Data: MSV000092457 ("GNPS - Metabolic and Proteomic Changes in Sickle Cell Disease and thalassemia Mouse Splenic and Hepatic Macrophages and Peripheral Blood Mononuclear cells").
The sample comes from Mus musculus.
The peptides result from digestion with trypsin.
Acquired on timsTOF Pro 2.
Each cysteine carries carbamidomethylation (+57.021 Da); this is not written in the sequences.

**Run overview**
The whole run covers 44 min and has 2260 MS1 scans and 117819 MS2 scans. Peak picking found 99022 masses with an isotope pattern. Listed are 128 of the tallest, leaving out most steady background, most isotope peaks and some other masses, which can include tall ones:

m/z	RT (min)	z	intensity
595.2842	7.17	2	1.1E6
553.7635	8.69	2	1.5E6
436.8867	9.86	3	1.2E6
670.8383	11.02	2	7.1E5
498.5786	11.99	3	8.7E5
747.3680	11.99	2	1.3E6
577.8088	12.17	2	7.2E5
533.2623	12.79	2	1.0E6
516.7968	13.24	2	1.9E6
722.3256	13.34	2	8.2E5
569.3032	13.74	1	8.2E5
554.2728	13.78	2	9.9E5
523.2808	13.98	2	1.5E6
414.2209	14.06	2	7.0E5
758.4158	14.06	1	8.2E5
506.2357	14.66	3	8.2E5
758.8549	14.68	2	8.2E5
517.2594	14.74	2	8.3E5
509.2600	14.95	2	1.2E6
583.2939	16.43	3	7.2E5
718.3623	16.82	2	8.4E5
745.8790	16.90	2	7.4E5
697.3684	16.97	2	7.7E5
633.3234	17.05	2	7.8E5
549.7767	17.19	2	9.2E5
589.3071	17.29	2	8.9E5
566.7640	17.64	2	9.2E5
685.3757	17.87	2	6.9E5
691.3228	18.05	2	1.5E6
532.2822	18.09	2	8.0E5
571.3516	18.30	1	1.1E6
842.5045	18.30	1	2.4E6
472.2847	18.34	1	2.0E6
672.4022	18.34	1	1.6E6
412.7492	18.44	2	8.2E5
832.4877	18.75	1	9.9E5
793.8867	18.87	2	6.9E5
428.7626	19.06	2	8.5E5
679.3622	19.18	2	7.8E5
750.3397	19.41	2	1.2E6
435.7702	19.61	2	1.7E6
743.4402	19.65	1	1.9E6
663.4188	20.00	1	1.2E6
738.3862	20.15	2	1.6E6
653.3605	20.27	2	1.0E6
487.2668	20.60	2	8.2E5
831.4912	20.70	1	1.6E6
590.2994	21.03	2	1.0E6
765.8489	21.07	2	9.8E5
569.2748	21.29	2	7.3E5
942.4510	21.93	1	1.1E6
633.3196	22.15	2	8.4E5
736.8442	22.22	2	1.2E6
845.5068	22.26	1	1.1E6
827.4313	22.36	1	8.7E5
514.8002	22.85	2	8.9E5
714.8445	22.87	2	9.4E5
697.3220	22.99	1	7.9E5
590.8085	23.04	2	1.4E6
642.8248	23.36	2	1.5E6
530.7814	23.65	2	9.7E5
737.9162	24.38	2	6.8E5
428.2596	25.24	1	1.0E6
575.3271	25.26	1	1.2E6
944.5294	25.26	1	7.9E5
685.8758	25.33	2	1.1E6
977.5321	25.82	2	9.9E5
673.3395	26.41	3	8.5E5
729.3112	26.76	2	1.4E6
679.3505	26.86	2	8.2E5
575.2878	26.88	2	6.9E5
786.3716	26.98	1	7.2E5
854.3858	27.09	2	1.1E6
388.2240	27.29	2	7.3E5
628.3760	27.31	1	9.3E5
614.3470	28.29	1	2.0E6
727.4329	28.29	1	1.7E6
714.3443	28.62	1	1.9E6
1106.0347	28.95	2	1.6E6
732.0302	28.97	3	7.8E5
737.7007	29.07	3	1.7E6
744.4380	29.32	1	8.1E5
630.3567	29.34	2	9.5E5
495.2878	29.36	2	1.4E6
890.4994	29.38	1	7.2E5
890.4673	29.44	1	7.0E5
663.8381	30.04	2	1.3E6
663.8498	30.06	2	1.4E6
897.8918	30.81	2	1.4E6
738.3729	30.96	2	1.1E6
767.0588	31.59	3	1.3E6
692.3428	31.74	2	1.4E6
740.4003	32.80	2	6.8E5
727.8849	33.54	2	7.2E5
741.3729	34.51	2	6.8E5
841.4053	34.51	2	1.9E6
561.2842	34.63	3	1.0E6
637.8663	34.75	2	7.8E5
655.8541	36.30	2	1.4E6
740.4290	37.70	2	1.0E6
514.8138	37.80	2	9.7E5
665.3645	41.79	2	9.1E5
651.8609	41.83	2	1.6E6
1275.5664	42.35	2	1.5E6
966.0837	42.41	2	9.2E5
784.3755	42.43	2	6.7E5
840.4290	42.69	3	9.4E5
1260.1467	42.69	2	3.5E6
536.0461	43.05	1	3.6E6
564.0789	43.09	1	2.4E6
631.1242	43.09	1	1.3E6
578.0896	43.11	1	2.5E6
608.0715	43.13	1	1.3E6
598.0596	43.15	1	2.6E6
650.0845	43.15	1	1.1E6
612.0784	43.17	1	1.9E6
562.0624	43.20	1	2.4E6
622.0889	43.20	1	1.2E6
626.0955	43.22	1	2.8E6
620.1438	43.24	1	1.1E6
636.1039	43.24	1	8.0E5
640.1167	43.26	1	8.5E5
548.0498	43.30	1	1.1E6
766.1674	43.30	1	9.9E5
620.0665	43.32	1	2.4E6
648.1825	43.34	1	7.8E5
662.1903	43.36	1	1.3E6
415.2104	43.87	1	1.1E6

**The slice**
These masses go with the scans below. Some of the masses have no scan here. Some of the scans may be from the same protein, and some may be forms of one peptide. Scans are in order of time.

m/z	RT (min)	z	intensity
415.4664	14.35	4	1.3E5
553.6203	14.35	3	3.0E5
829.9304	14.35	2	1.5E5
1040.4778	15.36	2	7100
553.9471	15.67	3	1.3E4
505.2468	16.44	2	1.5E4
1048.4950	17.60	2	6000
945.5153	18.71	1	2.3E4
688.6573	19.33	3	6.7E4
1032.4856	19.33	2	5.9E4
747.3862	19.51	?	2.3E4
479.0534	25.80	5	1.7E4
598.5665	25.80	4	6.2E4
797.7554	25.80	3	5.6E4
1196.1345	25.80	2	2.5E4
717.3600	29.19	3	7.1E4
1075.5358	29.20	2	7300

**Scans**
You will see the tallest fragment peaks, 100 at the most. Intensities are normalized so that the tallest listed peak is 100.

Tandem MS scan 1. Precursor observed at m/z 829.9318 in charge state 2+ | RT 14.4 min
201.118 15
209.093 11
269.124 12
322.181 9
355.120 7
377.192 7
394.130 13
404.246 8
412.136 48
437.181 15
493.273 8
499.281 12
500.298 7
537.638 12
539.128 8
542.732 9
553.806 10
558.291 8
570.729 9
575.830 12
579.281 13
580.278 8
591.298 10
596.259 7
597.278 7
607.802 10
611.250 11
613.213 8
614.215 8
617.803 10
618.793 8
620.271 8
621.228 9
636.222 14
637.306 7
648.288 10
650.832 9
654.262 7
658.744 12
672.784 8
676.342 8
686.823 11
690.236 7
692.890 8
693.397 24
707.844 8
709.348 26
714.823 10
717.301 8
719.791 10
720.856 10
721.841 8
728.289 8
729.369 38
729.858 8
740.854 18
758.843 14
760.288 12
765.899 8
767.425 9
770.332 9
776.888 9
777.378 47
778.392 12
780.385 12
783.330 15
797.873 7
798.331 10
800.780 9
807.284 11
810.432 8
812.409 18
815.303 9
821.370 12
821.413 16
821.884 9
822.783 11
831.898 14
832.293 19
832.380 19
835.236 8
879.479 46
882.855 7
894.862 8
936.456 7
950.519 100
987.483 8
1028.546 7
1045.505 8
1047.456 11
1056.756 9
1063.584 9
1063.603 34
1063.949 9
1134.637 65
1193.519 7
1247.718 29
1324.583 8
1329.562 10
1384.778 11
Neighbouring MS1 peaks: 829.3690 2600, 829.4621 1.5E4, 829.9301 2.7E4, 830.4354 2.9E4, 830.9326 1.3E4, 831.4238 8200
Identified fragments: 879.479 y8, 950.519 y9 +A, 1063.603 y10 +I, 1134.637 y11 +A, 1247.718 y12 +L, 1384.778 y13 +H, 692.890 y13 2+, 412.136 b3 +NCH, 596.259 b5 +LA, 709.348 b6 +I, 780.385 b7 +A, 394.130 b3-H2O, 821.413 parent-NH3 2+
Candidate: NCHLAIAPNHAVVSR
Assignment confidence: 90%
Alternatives: none close

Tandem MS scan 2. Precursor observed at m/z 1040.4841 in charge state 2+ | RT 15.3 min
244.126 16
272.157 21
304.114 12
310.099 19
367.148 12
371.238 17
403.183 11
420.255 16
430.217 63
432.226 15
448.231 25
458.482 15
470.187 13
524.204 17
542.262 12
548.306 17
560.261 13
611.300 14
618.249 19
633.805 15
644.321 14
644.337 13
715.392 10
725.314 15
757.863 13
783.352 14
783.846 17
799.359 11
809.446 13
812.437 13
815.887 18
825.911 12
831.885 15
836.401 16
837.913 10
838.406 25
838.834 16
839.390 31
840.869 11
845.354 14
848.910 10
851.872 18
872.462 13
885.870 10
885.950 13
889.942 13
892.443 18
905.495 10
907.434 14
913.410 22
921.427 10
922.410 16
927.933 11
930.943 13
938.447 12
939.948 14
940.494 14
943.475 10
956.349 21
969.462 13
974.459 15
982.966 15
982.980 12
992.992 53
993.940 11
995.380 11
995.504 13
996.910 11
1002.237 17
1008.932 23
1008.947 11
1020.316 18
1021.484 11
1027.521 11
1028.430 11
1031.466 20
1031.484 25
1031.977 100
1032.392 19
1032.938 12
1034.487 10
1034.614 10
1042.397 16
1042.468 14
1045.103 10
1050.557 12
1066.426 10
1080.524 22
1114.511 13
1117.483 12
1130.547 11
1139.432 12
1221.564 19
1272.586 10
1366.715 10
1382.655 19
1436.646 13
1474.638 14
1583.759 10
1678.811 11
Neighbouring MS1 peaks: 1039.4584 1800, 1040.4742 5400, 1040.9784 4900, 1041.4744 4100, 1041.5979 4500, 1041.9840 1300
Identified fragments: 448.231 y3 +W(+15.99)AR, 1221.564 y10, 1436.646 y12 +NT, 839.390 y14 2+ +LQ, 982.966 y17 2+ +STV, 304.114 b3 +DST, 403.183 b4 +V, 644.321 b6 +LQ, 974.459 b9 +NTD, 1031.466 b10 +G, 430.217 y3-H2O, 930.943 y16-NH3 2+, 1031.484 parent-H2O 2+, 1031.977 parent-NH3 2+
Candidate: DSTVLQNTDGKNTEEW(+15.99)AR
Assignment confidence: 40%
Alternatives: none close

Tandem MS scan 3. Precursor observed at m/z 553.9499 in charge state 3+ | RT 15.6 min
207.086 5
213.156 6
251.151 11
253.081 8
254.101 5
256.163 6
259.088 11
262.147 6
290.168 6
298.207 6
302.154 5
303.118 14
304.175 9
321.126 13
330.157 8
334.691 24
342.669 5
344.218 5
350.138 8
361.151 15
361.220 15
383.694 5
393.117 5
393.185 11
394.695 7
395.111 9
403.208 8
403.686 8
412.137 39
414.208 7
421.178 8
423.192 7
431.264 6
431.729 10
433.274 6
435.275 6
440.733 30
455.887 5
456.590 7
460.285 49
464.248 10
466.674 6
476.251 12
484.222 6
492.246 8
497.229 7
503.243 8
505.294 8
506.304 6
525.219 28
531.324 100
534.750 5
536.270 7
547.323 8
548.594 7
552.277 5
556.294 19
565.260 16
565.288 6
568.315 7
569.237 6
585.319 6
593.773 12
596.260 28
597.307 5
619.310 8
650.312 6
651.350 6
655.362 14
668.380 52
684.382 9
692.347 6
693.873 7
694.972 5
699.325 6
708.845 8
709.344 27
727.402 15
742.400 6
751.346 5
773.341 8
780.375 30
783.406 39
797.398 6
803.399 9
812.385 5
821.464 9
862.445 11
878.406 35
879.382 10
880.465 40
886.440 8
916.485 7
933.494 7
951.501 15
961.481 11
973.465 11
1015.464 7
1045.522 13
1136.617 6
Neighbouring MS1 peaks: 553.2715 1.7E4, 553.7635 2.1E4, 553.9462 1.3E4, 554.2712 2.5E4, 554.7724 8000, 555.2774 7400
Compared with scan 1, this peptide measures about 0.98 Da heavier. Recurring here: scan 1's b3, b5, b6 and b7. Shifted by that mass: scan 1's y8 to 880.465, y9 to 951.501.
Identified fragments: 262.147 y2 +SR, 361.220 y3 +V, 460.285 y4 +V, 531.324 y5 +A, 668.380 y6 +H, 334.691 y6 2+, 783.406 y7 +N(+0.98), 880.465 y8 +P, 440.733 y8 2+, 951.501 y9 +A, 476.251 y9 2+, 568.315 y11 2+ +AI, 412.137 b3 +NCH, 525.219 b4 +L, 596.260 b5 +A, 709.344 b6 +I, 780.375 b7 +A, 565.260 b10 2+ +PN(+0.98)H, 650.312 b12 2+ +AV, 651.350 y6-NH3, 383.694 y7-NH3 2+, 862.445 y8-H2O, 431.729 y8-H2O 2+, 933.494 y9-H2O, 684.382 y13-H2O 2+, 395.111 b3-NH3, 497.229 a4, 256.163 int(AIA), 421.178 int(APN(+0.98)H)
Candidate: NCHLAIAPN(+0.98)HAVVSR
Assignment confidence: 99%
Alternatives: none close

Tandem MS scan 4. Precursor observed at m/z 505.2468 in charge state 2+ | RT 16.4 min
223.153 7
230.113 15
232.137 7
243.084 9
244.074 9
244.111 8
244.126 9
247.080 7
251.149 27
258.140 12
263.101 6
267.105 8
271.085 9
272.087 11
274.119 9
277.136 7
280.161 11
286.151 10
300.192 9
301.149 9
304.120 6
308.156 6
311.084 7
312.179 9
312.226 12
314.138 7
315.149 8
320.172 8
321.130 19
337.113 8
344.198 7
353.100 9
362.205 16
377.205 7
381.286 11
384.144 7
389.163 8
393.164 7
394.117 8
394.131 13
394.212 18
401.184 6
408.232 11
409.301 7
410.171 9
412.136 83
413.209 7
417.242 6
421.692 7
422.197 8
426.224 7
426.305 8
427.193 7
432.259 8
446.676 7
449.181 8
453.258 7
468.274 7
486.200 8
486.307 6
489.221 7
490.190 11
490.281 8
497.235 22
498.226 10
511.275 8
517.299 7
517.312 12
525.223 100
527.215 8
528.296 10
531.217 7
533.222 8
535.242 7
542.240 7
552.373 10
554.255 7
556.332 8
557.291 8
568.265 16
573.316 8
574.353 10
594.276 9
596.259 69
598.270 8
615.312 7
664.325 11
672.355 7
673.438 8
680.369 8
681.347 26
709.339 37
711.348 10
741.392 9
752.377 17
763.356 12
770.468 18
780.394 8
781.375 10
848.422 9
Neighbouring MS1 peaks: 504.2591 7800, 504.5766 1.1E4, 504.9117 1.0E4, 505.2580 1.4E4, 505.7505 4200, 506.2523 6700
Against scan 1, this peptide measures about 649.37 Da lighter. Recurring here: that scan's b3, b5 and b6. Moved by the same mass: scan 1's y8 to 230.113 (y2 here), y9 to 301.149 (y3 here).
Identified fragments: 230.113 y2 +PN, 301.149 y3 +A, 412.136 b3 +NCH, 525.223 b4 +L, 596.259 b5 +A, 709.339 b6 +I, 394.131 b3-H2O, 763.356 b7-NH3, 384.144 a3, 568.265 a5, 681.347 a6
Candidate: NCHLAIAPN
Assignment confidence: 95%
Alternatives: none close

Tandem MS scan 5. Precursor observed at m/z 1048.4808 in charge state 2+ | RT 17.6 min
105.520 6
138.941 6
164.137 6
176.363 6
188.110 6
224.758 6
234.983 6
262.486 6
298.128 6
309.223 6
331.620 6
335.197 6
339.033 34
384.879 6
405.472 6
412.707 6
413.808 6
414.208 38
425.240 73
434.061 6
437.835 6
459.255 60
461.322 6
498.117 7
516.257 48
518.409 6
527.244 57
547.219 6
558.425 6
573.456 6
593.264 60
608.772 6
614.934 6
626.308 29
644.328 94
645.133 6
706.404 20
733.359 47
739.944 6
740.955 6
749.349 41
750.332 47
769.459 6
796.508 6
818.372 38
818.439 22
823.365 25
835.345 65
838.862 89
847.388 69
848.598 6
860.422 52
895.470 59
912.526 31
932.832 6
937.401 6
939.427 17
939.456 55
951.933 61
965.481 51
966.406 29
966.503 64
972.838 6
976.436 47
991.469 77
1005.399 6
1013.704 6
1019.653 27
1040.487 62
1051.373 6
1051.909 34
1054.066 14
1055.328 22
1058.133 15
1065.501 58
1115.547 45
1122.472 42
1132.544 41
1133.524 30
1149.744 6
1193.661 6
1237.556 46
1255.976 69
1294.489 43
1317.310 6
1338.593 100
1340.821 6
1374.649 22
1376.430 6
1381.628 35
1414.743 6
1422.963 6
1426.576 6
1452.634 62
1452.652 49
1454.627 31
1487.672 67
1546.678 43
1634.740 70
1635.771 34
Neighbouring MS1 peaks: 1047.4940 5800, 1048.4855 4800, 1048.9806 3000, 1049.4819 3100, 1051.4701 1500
Identified fragments: 593.264 y4, 823.365 y6 +TE, 937.401 y7 +N, 1065.501 y8 +K, 1237.556 y10 +DG, 1338.593 y11 +T, 1452.634 y12 +N, 847.388 y14 2+ +LQ, 516.257 b5, 644.328 b6 +Q, 1374.649 b13, 626.308 b6-H2O
Candidate: DSTVLQNTDGKNTEEW(+31.99)AR
Assignment confidence: 85%
Alternatives: none close

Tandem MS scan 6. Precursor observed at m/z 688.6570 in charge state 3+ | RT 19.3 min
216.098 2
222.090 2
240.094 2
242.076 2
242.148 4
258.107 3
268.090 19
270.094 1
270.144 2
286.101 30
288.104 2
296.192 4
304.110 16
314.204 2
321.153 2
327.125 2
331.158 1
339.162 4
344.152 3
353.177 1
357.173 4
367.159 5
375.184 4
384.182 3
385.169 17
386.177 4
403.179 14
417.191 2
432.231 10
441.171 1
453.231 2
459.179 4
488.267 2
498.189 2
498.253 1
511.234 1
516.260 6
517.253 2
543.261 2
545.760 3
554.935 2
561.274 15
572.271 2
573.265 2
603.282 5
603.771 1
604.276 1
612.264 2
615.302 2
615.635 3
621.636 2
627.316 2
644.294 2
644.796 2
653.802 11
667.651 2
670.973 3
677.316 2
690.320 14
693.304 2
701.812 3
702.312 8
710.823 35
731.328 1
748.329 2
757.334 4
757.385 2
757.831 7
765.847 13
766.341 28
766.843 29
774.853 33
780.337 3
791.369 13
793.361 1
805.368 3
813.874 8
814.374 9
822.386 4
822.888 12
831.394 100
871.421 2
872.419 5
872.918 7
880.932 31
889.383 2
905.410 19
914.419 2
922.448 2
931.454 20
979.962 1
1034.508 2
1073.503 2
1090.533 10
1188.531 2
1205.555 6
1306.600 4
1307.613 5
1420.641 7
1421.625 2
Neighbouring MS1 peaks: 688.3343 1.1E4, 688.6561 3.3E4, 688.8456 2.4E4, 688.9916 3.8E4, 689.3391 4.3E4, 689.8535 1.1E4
Compared with scan 5, the neutral mass is about 32.00 Da lighter. Shared peaks include scan 5's b5. Moved by the same mass: that scan's y4 to 561.274, y6 to 791.369, y7 to 905.410, y10 to 1205.555, y11 to 1306.600.
Identified fragments: 432.231 y3 +WAR, 561.274 y4 +E, 690.320 y5 +E, 791.369 y6 +T, 905.410 y7 +N, 517.253 y8 2+ +K, 1090.533 y9 +G, 545.760 y9 2+, 1205.555 y10 +D, 603.282 y10 2+, 1306.600 y11 +T, 653.802 y11 2+, 1420.641 y12 +N, 710.823 y12 2+, 774.853 y13 2+ +Q, 831.394 y14 2+ +L, 880.932 y15 2+ +V, 931.454 y16 2+ +T, 304.110 b3 +DST, 403.179 b4 +V, 516.260 b5 +L, 543.261 y4-H2O, 1073.503 y9-NH3, 1188.531 y10-NH3, 644.796 y11-H2O 2+, 701.812 y12-H2O 2+, 702.312 y12-NH3 2+, 765.847 y13-H2O 2+, 766.341 y13-NH3 2+, 822.386 y14-H2O 2+, 822.888 y14-NH3 2+, 872.419 y15-NH3 2+, 922.448 y16-H2O 2+, 286.101 b3-H2O, 385.169 b4-H2O, 498.253 b5-H2O, 375.184 a4, 488.267 a5, 216.098 int(NT), 242.148 int(LQ), 314.204 int(TVL), 459.179 int(QNTD), 766.843 y13-NH3 2+ M+1, 872.918 y15-NH3 2+ M+1, 1307.613 y11 M+1
Candidate: DSTVLQNTDGKNTEEWAR
Assignment confidence: 99%
Alternatives: none close

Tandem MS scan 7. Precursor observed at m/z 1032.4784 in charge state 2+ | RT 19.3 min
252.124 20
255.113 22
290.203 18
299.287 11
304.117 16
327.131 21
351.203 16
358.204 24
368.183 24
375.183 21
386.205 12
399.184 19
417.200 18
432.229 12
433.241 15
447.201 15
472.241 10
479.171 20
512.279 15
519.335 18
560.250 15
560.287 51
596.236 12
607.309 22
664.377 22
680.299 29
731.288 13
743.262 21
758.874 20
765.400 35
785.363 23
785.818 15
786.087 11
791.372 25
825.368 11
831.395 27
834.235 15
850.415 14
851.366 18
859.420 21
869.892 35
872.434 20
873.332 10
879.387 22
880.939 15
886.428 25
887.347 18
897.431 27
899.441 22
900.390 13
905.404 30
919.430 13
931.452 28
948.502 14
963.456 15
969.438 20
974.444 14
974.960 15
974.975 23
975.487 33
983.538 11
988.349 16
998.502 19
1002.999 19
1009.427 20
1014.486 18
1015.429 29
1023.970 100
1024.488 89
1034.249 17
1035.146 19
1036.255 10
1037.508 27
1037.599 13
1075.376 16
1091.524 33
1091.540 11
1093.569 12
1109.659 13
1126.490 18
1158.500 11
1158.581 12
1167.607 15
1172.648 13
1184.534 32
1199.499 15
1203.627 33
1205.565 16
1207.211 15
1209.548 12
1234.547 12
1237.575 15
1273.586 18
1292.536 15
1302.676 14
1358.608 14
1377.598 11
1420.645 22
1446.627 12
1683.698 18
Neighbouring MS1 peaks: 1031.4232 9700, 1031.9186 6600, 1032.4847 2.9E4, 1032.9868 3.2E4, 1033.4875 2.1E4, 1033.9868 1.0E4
Same neutral mass as scan 6, at another charge and at about the same time. Recurring here: scan 6's y3, y6, y7, y10, y12, y14 2+, y15 2+ and y16 2+.
Identified fragments: 432.229 y3 +WAR, 791.372 y6 +TEE, 905.404 y7 +N, 1205.565 y10 +DGK, 1420.645 y12 +NT, 831.395 y14 2+ +LQ, 880.939 y15 2+ +V, 931.452 y16 2+ +T, 974.975 y17 2+ +S, 304.117 b3 +DST, 859.420 b8, 974.444 b9 +D, 1273.586 b12 +GKN, 872.434 y15-NH3 2+, 1023.970 parent-NH3 2+
Candidate: DSTVLQNTDGKNTEEWAR
Assignment confidence: 99%
Alternatives: none close

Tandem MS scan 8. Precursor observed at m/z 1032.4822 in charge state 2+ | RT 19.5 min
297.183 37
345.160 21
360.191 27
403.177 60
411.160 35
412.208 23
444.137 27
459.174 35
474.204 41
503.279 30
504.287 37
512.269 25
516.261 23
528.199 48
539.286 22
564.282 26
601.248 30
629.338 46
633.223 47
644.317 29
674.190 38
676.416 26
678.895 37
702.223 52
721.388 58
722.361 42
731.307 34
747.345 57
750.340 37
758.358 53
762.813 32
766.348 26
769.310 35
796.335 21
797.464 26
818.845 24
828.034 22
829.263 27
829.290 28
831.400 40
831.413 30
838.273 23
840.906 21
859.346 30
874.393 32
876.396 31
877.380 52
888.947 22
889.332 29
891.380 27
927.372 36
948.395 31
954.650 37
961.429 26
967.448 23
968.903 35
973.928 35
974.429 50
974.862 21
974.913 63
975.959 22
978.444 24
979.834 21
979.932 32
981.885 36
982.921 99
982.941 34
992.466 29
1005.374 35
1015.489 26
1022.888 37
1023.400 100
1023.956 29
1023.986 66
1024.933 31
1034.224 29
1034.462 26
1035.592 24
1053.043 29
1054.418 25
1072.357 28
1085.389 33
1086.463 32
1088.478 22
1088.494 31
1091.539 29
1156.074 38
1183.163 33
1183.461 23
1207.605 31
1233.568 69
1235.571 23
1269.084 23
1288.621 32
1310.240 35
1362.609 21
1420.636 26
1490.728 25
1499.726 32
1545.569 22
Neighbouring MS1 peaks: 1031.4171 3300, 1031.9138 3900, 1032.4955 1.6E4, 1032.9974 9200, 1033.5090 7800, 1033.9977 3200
Same neutral mass as scan 6, in a different charge state and at about the same time. The peaks in common include scan 6's b4, b5 and y12.
Identified fragments: 1420.636 y12, 403.177 b4, 516.261 b5 +L, 644.317 b6 +Q, 758.358 b7 +N, 974.429 b9 +TD, 1015.489 y8-H2O, 1023.956 parent-NH3 2+
Candidate: DSTVLQNTDGKNTEEWAR
Assignment confidence: 90%
Alternatives: none close

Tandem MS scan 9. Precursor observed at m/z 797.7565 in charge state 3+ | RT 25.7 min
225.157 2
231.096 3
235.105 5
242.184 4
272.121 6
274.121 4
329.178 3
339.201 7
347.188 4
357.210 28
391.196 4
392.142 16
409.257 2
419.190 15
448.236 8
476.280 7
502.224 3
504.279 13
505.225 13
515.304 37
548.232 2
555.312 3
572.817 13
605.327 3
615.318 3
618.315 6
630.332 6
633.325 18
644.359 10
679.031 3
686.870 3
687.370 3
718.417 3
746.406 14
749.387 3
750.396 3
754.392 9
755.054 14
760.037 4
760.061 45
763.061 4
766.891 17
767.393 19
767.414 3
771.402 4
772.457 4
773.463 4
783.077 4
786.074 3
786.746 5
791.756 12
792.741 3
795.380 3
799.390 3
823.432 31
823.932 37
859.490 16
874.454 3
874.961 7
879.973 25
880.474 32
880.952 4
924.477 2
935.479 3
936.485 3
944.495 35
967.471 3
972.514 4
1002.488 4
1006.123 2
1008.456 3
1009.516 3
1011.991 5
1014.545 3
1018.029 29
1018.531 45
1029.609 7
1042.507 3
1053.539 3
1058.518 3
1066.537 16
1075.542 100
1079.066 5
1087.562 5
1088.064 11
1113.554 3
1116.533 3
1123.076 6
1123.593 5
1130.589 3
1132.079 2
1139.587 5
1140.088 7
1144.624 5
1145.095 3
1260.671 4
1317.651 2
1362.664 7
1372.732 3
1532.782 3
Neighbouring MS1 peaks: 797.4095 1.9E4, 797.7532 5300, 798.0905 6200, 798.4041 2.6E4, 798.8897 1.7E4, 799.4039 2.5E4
Identified fragments: 347.188 y3 +EAK, 448.236 y4 +T, 644.359 y6 +PV, 772.457 y7 +K, 1029.609 y9 +TR, 515.304 y9 2+, 1144.624 y10 +D, 572.817 y10 2+, 630.332 y11 2+ +D, 1372.732 y12 +L, 686.870 y12 2+, 1532.782 y13 +C, 766.891 y13 2+, 823.432 y14 2+ +L, 879.973 y15 2+ +L, 944.495 y16 2+ +E, 1018.029 y17 2+ +F, 1075.542 y18 2+ +D, 1139.587 y19 2+ +K, 760.061 y19 3+, 242.184 b2 +LK, 357.210 b3 +D, 504.279 b4 +F, 633.325 b5 +E, 746.406 b6 +L, 859.490 b7 +L, 1362.664 b11, 874.454 b14 2+ +TRK, 972.514 b16 2+ +PV, 1087.562 b18 2+ +TE, 1123.076 b19 2+ +A, 329.178 y3-H2O, 935.479 y16-H2O 2+, 1009.516 y17-NH3 2+, 1066.537 y18-H2O 2+, 1130.589 y19-H2O 2+, 225.157 b2-NH3, 339.201 b3-H2O, 615.318 b5-H2O, 1002.488 b8-NH3, 605.327 a5, 718.417 a6, 791.756 parent-H2O 3+, 231.096 int(TE), 274.121 int(LC), 391.196 int(KDF), 392.142 int(DFE), 505.225 int(DFEL), 687.370 y12 2+ M+1, 767.393 y13 2+ M+1, 823.932 y14 2+ M+1, 880.474 y15 2+ M+1, 1018.531 y17 2+ M+1, 1088.064 b18 2+ M+1, 1140.088 y19 2+ M+1
Candidate: LKDFELLCLDDTRKPVTEAK
Assignment confidence: 99%
Alternatives: none close

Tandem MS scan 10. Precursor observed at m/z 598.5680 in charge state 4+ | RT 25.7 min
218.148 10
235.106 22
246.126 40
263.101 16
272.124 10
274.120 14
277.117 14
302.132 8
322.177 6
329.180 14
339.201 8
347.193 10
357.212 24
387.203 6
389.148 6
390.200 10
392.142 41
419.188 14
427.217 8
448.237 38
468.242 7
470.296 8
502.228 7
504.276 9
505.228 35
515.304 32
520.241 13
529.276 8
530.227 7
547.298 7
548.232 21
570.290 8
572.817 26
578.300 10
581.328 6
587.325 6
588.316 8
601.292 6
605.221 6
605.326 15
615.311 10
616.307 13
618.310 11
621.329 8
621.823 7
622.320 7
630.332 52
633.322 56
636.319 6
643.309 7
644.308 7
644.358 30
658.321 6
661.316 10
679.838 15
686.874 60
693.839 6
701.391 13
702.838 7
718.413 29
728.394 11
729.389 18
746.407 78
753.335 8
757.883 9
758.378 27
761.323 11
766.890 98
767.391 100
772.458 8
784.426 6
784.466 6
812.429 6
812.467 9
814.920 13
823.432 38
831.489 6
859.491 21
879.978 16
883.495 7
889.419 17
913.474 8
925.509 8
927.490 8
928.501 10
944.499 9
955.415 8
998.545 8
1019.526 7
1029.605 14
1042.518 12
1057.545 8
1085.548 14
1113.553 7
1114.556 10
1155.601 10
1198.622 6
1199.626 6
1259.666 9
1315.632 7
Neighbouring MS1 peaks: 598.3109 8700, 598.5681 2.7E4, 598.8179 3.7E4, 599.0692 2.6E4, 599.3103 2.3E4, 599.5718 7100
Same neutral mass as scan 9, in a different charge state and at about the same time. Recurring here: that scan's y9 2+, y10 2+, y11 2+, y12 2+, y13 2+, y14 2+, y15 2+ and y16 2+.
Identified fragments: 218.148 y2 +AK, 347.193 y3 +E, 448.237 y4 +T, 547.298 y5 +V, 644.358 y6 +P, 772.458 y7 +K, 1029.605 y9 +TR, 515.304 y9 2+, 572.817 y10 2+ +D, 1259.666 y11 +D, 630.332 y11 2+, 686.874 y12 2+ +L, 766.890 y13 2+ +C, 823.432 y14 2+ +L, 879.978 y15 2+ +L, 944.499 y16 2+ +E, 357.212 b3 +LKD, 504.276 b4 +F, 633.322 b5 +E, 746.407 b6 +L, 859.491 b7 +L, 1019.526 b8 +C, 329.180 y3-H2O, 621.329 y11-H2O 2+, 621.823 y11-NH3 2+, 757.883 y13-H2O 2+, 758.378 y13-NH3 2+, 814.920 y14-NH3 2+, 339.201 b3-H2O, 615.311 b5-H2O, 616.307 b5-NH3, 728.394 b6-H2O, 729.389 b6-NH3, 1114.556 b19-NH3 2+, 605.326 a5, 718.413 a6, 235.106 int(DF-CO), 246.126 int(LC-CO), 263.101 int(DF), 274.120 int(LC), 277.117 int(FE), 302.132 int(TEA), 387.203 int(LLC), 389.148 int(CLD), 390.200 int(FEL), 392.142 int(DFE), 427.217 int(PVTE), 502.228 int(LCLD), 505.228 int(DFEL), 520.241 int(KDFE), 622.320 y11-NH3 2+ M+1, 767.391 y13 2+ M+1
Candidate: LKDFELLCLDDTRKPVTEAK
Assignment confidence: 99%
Alternatives: none close

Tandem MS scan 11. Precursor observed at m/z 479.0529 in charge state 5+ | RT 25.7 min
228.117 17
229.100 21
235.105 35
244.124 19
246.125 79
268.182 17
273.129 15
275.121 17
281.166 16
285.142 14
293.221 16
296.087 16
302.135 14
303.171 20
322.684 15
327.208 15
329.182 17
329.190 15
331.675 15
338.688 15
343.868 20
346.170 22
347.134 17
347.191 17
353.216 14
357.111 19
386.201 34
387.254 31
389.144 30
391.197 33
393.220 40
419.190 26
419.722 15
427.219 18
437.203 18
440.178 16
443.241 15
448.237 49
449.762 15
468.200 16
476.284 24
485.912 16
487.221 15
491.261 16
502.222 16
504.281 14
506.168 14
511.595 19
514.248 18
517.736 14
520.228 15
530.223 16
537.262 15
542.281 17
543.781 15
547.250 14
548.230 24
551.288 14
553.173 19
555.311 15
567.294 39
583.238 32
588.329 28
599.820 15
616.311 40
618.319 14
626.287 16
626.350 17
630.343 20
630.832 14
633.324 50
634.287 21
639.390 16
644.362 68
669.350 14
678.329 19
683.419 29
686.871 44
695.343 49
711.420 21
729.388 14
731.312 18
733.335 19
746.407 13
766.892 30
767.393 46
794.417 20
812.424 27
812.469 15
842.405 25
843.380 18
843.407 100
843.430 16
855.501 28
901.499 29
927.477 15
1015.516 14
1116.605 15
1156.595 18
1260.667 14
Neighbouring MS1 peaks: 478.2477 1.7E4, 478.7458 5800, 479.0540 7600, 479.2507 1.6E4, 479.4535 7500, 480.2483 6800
The same neutral mass as scan 10, in a different charge state and at about the same time. Recurring here: that scan's b5, b6, y3, y4, y6, y11 2+, y12 2+ and y13 2+.
Identified fragments: 347.191 y3 +EAK, 448.237 y4 +T, 644.362 y6 +PV, 322.684 y6 2+, 343.868 y9 3+ +TRK, 630.343 y11 2+ +DD, 686.871 y12 2+ +L, 766.892 y13 2+ +C, 511.595 y13 3+, 504.281 b4, 633.324 b5 +E, 746.407 b6 +L, 329.182 y3-H2O, 626.350 y6-H2O, 729.388 b6-NH3, 476.284 a4, 767.393 y13 2+ M+1
Candidate: LKDFELLCLDDTRKPVTEAK
Assignment confidence: 99%
Alternatives: none close

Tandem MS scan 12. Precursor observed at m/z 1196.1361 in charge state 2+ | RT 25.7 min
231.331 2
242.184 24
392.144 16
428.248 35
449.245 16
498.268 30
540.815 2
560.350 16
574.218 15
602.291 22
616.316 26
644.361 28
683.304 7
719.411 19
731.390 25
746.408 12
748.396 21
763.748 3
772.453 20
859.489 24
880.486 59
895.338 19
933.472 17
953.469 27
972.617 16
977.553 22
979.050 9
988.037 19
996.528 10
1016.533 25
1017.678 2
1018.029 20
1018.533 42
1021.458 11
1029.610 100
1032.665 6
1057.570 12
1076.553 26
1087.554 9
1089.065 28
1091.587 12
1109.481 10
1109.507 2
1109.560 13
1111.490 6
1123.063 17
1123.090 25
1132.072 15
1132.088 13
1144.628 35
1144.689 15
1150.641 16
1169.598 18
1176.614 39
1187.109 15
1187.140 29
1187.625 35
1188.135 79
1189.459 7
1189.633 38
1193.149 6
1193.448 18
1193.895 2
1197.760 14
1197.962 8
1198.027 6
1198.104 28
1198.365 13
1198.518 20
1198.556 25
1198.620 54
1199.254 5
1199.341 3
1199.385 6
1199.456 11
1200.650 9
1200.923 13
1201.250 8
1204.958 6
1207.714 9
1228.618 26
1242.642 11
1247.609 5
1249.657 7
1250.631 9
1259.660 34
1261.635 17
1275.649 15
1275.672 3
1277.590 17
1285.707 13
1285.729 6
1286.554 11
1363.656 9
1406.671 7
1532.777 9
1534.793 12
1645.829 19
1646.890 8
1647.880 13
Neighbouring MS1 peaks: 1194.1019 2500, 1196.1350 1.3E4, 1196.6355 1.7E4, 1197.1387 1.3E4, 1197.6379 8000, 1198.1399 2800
Same neutral mass as scan 9, in a different charge state and at about the same time. The peaks in common include that scan's b18 2+, b19 2+, y6, y7, y9, y10, y13 and y17 2+.
Identified fragments: 644.361 y6, 772.453 y7 +K, 1029.610 y9 +TR, 1144.628 y10 +D, 1259.660 y11 +D, 1532.777 y13 +CL, 1645.829 y14 +L, 1018.029 y17 2+ +FEL, 242.184 b2 +LK, 746.408 b6, 859.489 b7 +L, 1247.609 b10 +CLD, 1087.554 b18 2+, 1123.090 b19 2+ +A, 1242.642 y11-NH3, 1187.140 parent-H2O 2+, 1187.625 parent-NH3 2+, 392.144 int(DFE), 1018.533 y17 2+ M+1, 1188.135 parent-NH3 2+ M+1
Candidate: LKDFELLCLDDTRKPVTEAK
Assignment confidence: 99%
Alternatives: none close

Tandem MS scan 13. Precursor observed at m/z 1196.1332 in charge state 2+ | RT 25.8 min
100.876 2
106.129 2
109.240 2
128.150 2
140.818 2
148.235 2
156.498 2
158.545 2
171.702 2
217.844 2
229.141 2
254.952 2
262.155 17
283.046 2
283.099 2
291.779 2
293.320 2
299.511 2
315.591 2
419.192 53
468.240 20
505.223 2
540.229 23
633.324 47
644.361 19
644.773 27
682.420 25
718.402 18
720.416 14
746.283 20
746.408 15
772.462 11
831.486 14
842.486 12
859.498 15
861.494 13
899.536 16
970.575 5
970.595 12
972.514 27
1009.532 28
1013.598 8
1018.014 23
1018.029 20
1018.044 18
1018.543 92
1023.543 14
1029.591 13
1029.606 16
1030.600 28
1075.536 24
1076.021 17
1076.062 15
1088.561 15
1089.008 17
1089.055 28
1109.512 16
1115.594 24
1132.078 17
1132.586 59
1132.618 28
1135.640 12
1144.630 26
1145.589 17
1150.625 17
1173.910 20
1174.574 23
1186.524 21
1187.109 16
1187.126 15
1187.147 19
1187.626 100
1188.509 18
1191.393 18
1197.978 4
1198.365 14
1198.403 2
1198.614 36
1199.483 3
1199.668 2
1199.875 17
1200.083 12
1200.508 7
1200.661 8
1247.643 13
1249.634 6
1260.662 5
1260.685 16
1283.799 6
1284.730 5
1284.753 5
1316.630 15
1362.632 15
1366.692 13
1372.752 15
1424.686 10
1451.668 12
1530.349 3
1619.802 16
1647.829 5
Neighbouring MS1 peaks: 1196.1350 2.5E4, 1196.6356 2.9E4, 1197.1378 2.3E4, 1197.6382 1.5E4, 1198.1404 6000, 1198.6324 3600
The same neutral mass as scan 9, in a different charge state and at about the same time. Recurring here: that scan's b16 2+, y6, y7, y9, y10, y12, y17 2+ and y18 2+.
Identified fragments: 644.361 y6, 772.462 y7 +K, 1029.606 y9 +TR, 1144.630 y10 +D, 1372.752 y12 +LD, 1018.029 y17 2+, 1075.536 y18 2+ +D, 633.324 b5, 746.408 b6 +L, 859.498 b7 +L, 1132.618 b9 +CL, 1247.643 b10 +D, 1619.802 b13 +DTR, 972.514 b16 2+ +KPV, 1009.532 y17-NH3 2+, 1115.594 b9-NH3, 1187.126 parent-H2O 2+, 1187.626 parent-NH3 2+
Candidate: LKDFELLCLDDTRKPVTEAK
Assignment confidence: 99%
Alternatives: none close

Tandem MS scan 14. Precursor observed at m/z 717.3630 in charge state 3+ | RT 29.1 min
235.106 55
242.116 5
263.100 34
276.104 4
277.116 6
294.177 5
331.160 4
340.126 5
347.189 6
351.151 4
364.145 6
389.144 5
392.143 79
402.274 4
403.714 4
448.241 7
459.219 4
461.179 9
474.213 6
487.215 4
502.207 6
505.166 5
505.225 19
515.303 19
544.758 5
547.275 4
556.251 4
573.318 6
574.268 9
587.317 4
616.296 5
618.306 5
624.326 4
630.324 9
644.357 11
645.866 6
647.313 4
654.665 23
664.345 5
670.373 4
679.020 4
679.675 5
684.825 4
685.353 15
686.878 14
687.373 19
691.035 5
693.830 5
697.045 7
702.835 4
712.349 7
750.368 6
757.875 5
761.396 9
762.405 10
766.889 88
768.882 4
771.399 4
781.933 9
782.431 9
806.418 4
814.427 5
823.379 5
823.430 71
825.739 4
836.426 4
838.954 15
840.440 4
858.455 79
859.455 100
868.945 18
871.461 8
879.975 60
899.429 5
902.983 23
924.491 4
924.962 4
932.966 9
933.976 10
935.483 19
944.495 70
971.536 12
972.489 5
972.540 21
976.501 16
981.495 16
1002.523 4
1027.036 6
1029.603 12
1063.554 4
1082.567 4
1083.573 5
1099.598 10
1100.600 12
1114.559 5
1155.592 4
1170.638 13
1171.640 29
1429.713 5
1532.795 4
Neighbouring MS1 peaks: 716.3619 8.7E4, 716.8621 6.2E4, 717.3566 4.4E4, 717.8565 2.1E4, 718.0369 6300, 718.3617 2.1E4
Relative to scan 11, this peptide measures about 241.16 Da lighter. The peaks in common include scan 11's y3, y4, y6, y12 2+ and y13 2+.
Identified fragments: 347.189 y3 +EAK, 448.241 y4 +T, 644.357 y6 +PV, 1029.603 y9 +TRK, 515.303 y9 2+, 630.324 y11 2+ +DD, 686.878 y12 2+ +L, 1532.795 y13 +C, 766.889 y13 2+, 823.430 y14 2+ +L, 879.975 y15 2+ +L, 944.495 y16 2+ +E, 679.020 y17 3+ +F, 263.100 b2 +DF, 392.143 b3 +E, 505.225 b4 +L, 618.306 b5 +L, 757.875 y13-H2O 2+, 814.427 y14-H2O 2+, 871.461 y15-NH3 2+, 935.483 y16-H2O 2+, 487.215 b4-H2O, 235.106 a2, 364.145 a3, 277.116 int(FE)
Candidate: DFELLCLDDTRKPVTEAK
Assignment confidence: 99%
Alternatives: none close
Probable co-eluting peptide: TCAQLPPCFPIK (2+), giving 461.179 b4, 664.345 y5, 761.396 y6, 858.455 y7, 971.536 y8, 1099.598 y9

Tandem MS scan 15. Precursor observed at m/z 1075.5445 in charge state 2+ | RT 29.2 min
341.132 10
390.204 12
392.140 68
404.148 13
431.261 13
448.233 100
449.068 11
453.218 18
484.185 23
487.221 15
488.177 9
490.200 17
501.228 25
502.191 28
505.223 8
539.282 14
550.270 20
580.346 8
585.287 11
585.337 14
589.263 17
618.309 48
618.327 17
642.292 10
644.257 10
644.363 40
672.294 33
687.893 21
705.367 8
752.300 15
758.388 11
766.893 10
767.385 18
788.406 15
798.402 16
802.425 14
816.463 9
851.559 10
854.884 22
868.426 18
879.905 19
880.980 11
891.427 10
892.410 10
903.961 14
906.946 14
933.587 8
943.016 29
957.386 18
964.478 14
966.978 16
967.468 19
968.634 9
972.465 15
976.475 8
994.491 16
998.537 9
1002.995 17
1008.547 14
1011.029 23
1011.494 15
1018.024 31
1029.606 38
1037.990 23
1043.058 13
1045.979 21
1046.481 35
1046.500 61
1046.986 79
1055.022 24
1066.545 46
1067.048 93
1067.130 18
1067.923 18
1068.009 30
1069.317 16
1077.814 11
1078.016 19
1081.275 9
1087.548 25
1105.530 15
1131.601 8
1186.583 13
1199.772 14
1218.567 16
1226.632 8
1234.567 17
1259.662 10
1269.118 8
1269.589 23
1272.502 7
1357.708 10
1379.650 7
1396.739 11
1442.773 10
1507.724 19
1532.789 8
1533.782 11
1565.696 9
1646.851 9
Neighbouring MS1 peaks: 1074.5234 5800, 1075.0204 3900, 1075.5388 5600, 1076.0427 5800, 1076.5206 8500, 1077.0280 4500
The same neutral mass as scan 14, at another charge and at about the same time. Shared peaks include that scan's b3, b4, b5, y4, y6, y9, y13 and y13 2+.
Identified fragments: 448.233 y4, 644.363 y6 +PV, 1029.606 y9 +TRK, 1259.662 y11 +DD, 1532.789 y13 +CL, 766.893 y13 2+, 1018.024 y17 2+, 392.140 b3 +DFE, 505.223 b4 +L, 618.309 b5 +L, 891.427 b7 +CL, 966.978 b16 2+, 758.388 y13-NH3 2+, 487.221 b4-H2O, 1066.545 parent-H2O 2+, 1067.048 parent-NH3 2+, 390.204 int(FEL), 1533.782 y13 M+1
Candidate: DFELLCLDDTRKPVTEAK
Assignment confidence: 99%
Alternatives: none close

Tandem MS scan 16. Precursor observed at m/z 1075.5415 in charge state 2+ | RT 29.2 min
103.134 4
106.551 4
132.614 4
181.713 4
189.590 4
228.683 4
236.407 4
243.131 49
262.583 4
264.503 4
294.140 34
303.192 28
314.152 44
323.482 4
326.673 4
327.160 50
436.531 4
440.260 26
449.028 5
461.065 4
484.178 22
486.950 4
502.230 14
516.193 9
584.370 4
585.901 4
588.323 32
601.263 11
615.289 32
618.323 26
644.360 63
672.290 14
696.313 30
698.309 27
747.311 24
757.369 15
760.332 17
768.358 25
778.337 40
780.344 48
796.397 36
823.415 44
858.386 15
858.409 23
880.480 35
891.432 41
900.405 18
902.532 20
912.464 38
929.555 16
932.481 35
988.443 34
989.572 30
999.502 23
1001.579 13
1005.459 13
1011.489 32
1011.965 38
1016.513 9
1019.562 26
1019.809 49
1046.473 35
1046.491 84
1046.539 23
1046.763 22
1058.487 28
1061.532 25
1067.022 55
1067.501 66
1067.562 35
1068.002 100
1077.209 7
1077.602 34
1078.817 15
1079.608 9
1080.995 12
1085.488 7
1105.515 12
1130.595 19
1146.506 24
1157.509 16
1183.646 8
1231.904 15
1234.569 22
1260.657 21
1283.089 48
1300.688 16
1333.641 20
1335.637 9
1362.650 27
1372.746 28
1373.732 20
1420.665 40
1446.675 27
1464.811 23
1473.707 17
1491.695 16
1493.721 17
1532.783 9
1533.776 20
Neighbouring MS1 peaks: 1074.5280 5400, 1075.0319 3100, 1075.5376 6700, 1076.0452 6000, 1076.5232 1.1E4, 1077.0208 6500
The same precursor as scan 15 and at about the same time. Recurring here: that scan's b5, b7, y6 and y13.
Identified fragments: 644.360 y6, 1372.746 y12, 1532.783 y13 +C, 618.323 b5, 778.337 b6 +C, 891.432 b7 +L, 760.332 b6-H2O, 988.443 b8-H2O, 1067.022 parent-NH3 2+
Candidate: DFELLCLDDTRKPVTEAK
Assignment confidence: 60%
Alternatives: none close

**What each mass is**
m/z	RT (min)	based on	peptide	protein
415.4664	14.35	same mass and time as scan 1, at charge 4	NCHLAIAPNHAVVSR	Ltf
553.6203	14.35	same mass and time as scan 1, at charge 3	NCHLAIAPNHAVVSR	Ltf
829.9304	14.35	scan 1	NCHLAIAPNHAVVSR	Ltf
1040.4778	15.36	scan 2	DSTVLQNTDGKNTEEW(+15.99)AR (only a guess)	Ltf, if the peptide is right
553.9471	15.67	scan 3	NCHLAIAPN(+0.98)HAVVSR	Ltf
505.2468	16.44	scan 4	NCHLAIAPN	Ltf
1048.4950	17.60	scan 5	DSTVLQNTDGKNTEEW(+31.99)AR	Ltf
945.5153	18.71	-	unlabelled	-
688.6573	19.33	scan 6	DSTVLQNTDGKNTEEWAR	Ltf
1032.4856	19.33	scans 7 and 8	DSTVLQNTDGKNTEEWAR	Ltf
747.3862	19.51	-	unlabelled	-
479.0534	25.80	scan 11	LKDFELLCLDDTRKPVTEAK	Ltf
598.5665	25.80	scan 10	LKDFELLCLDDTRKPVTEAK	Ltf
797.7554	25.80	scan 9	LKDFELLCLDDTRKPVTEAK	Ltf
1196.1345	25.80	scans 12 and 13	LKDFELLCLDDTRKPVTEAK	Ltf
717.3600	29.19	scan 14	DFELLCLDDTRKPVTEAK	Ltf
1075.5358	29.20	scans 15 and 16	DFELLCLDDTRKPVTEAK	Ltf

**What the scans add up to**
- Scans 1, 3, 4, 5, 6, 7, 8, 9, 10, 11, 12, 13, 14 and 15: 5 peptides of Lactotransferrin (Ltf, P08071). These scans cover residues 563-580 and 584-618 of its 707 residues. Scans 2 and 16 may belong here too.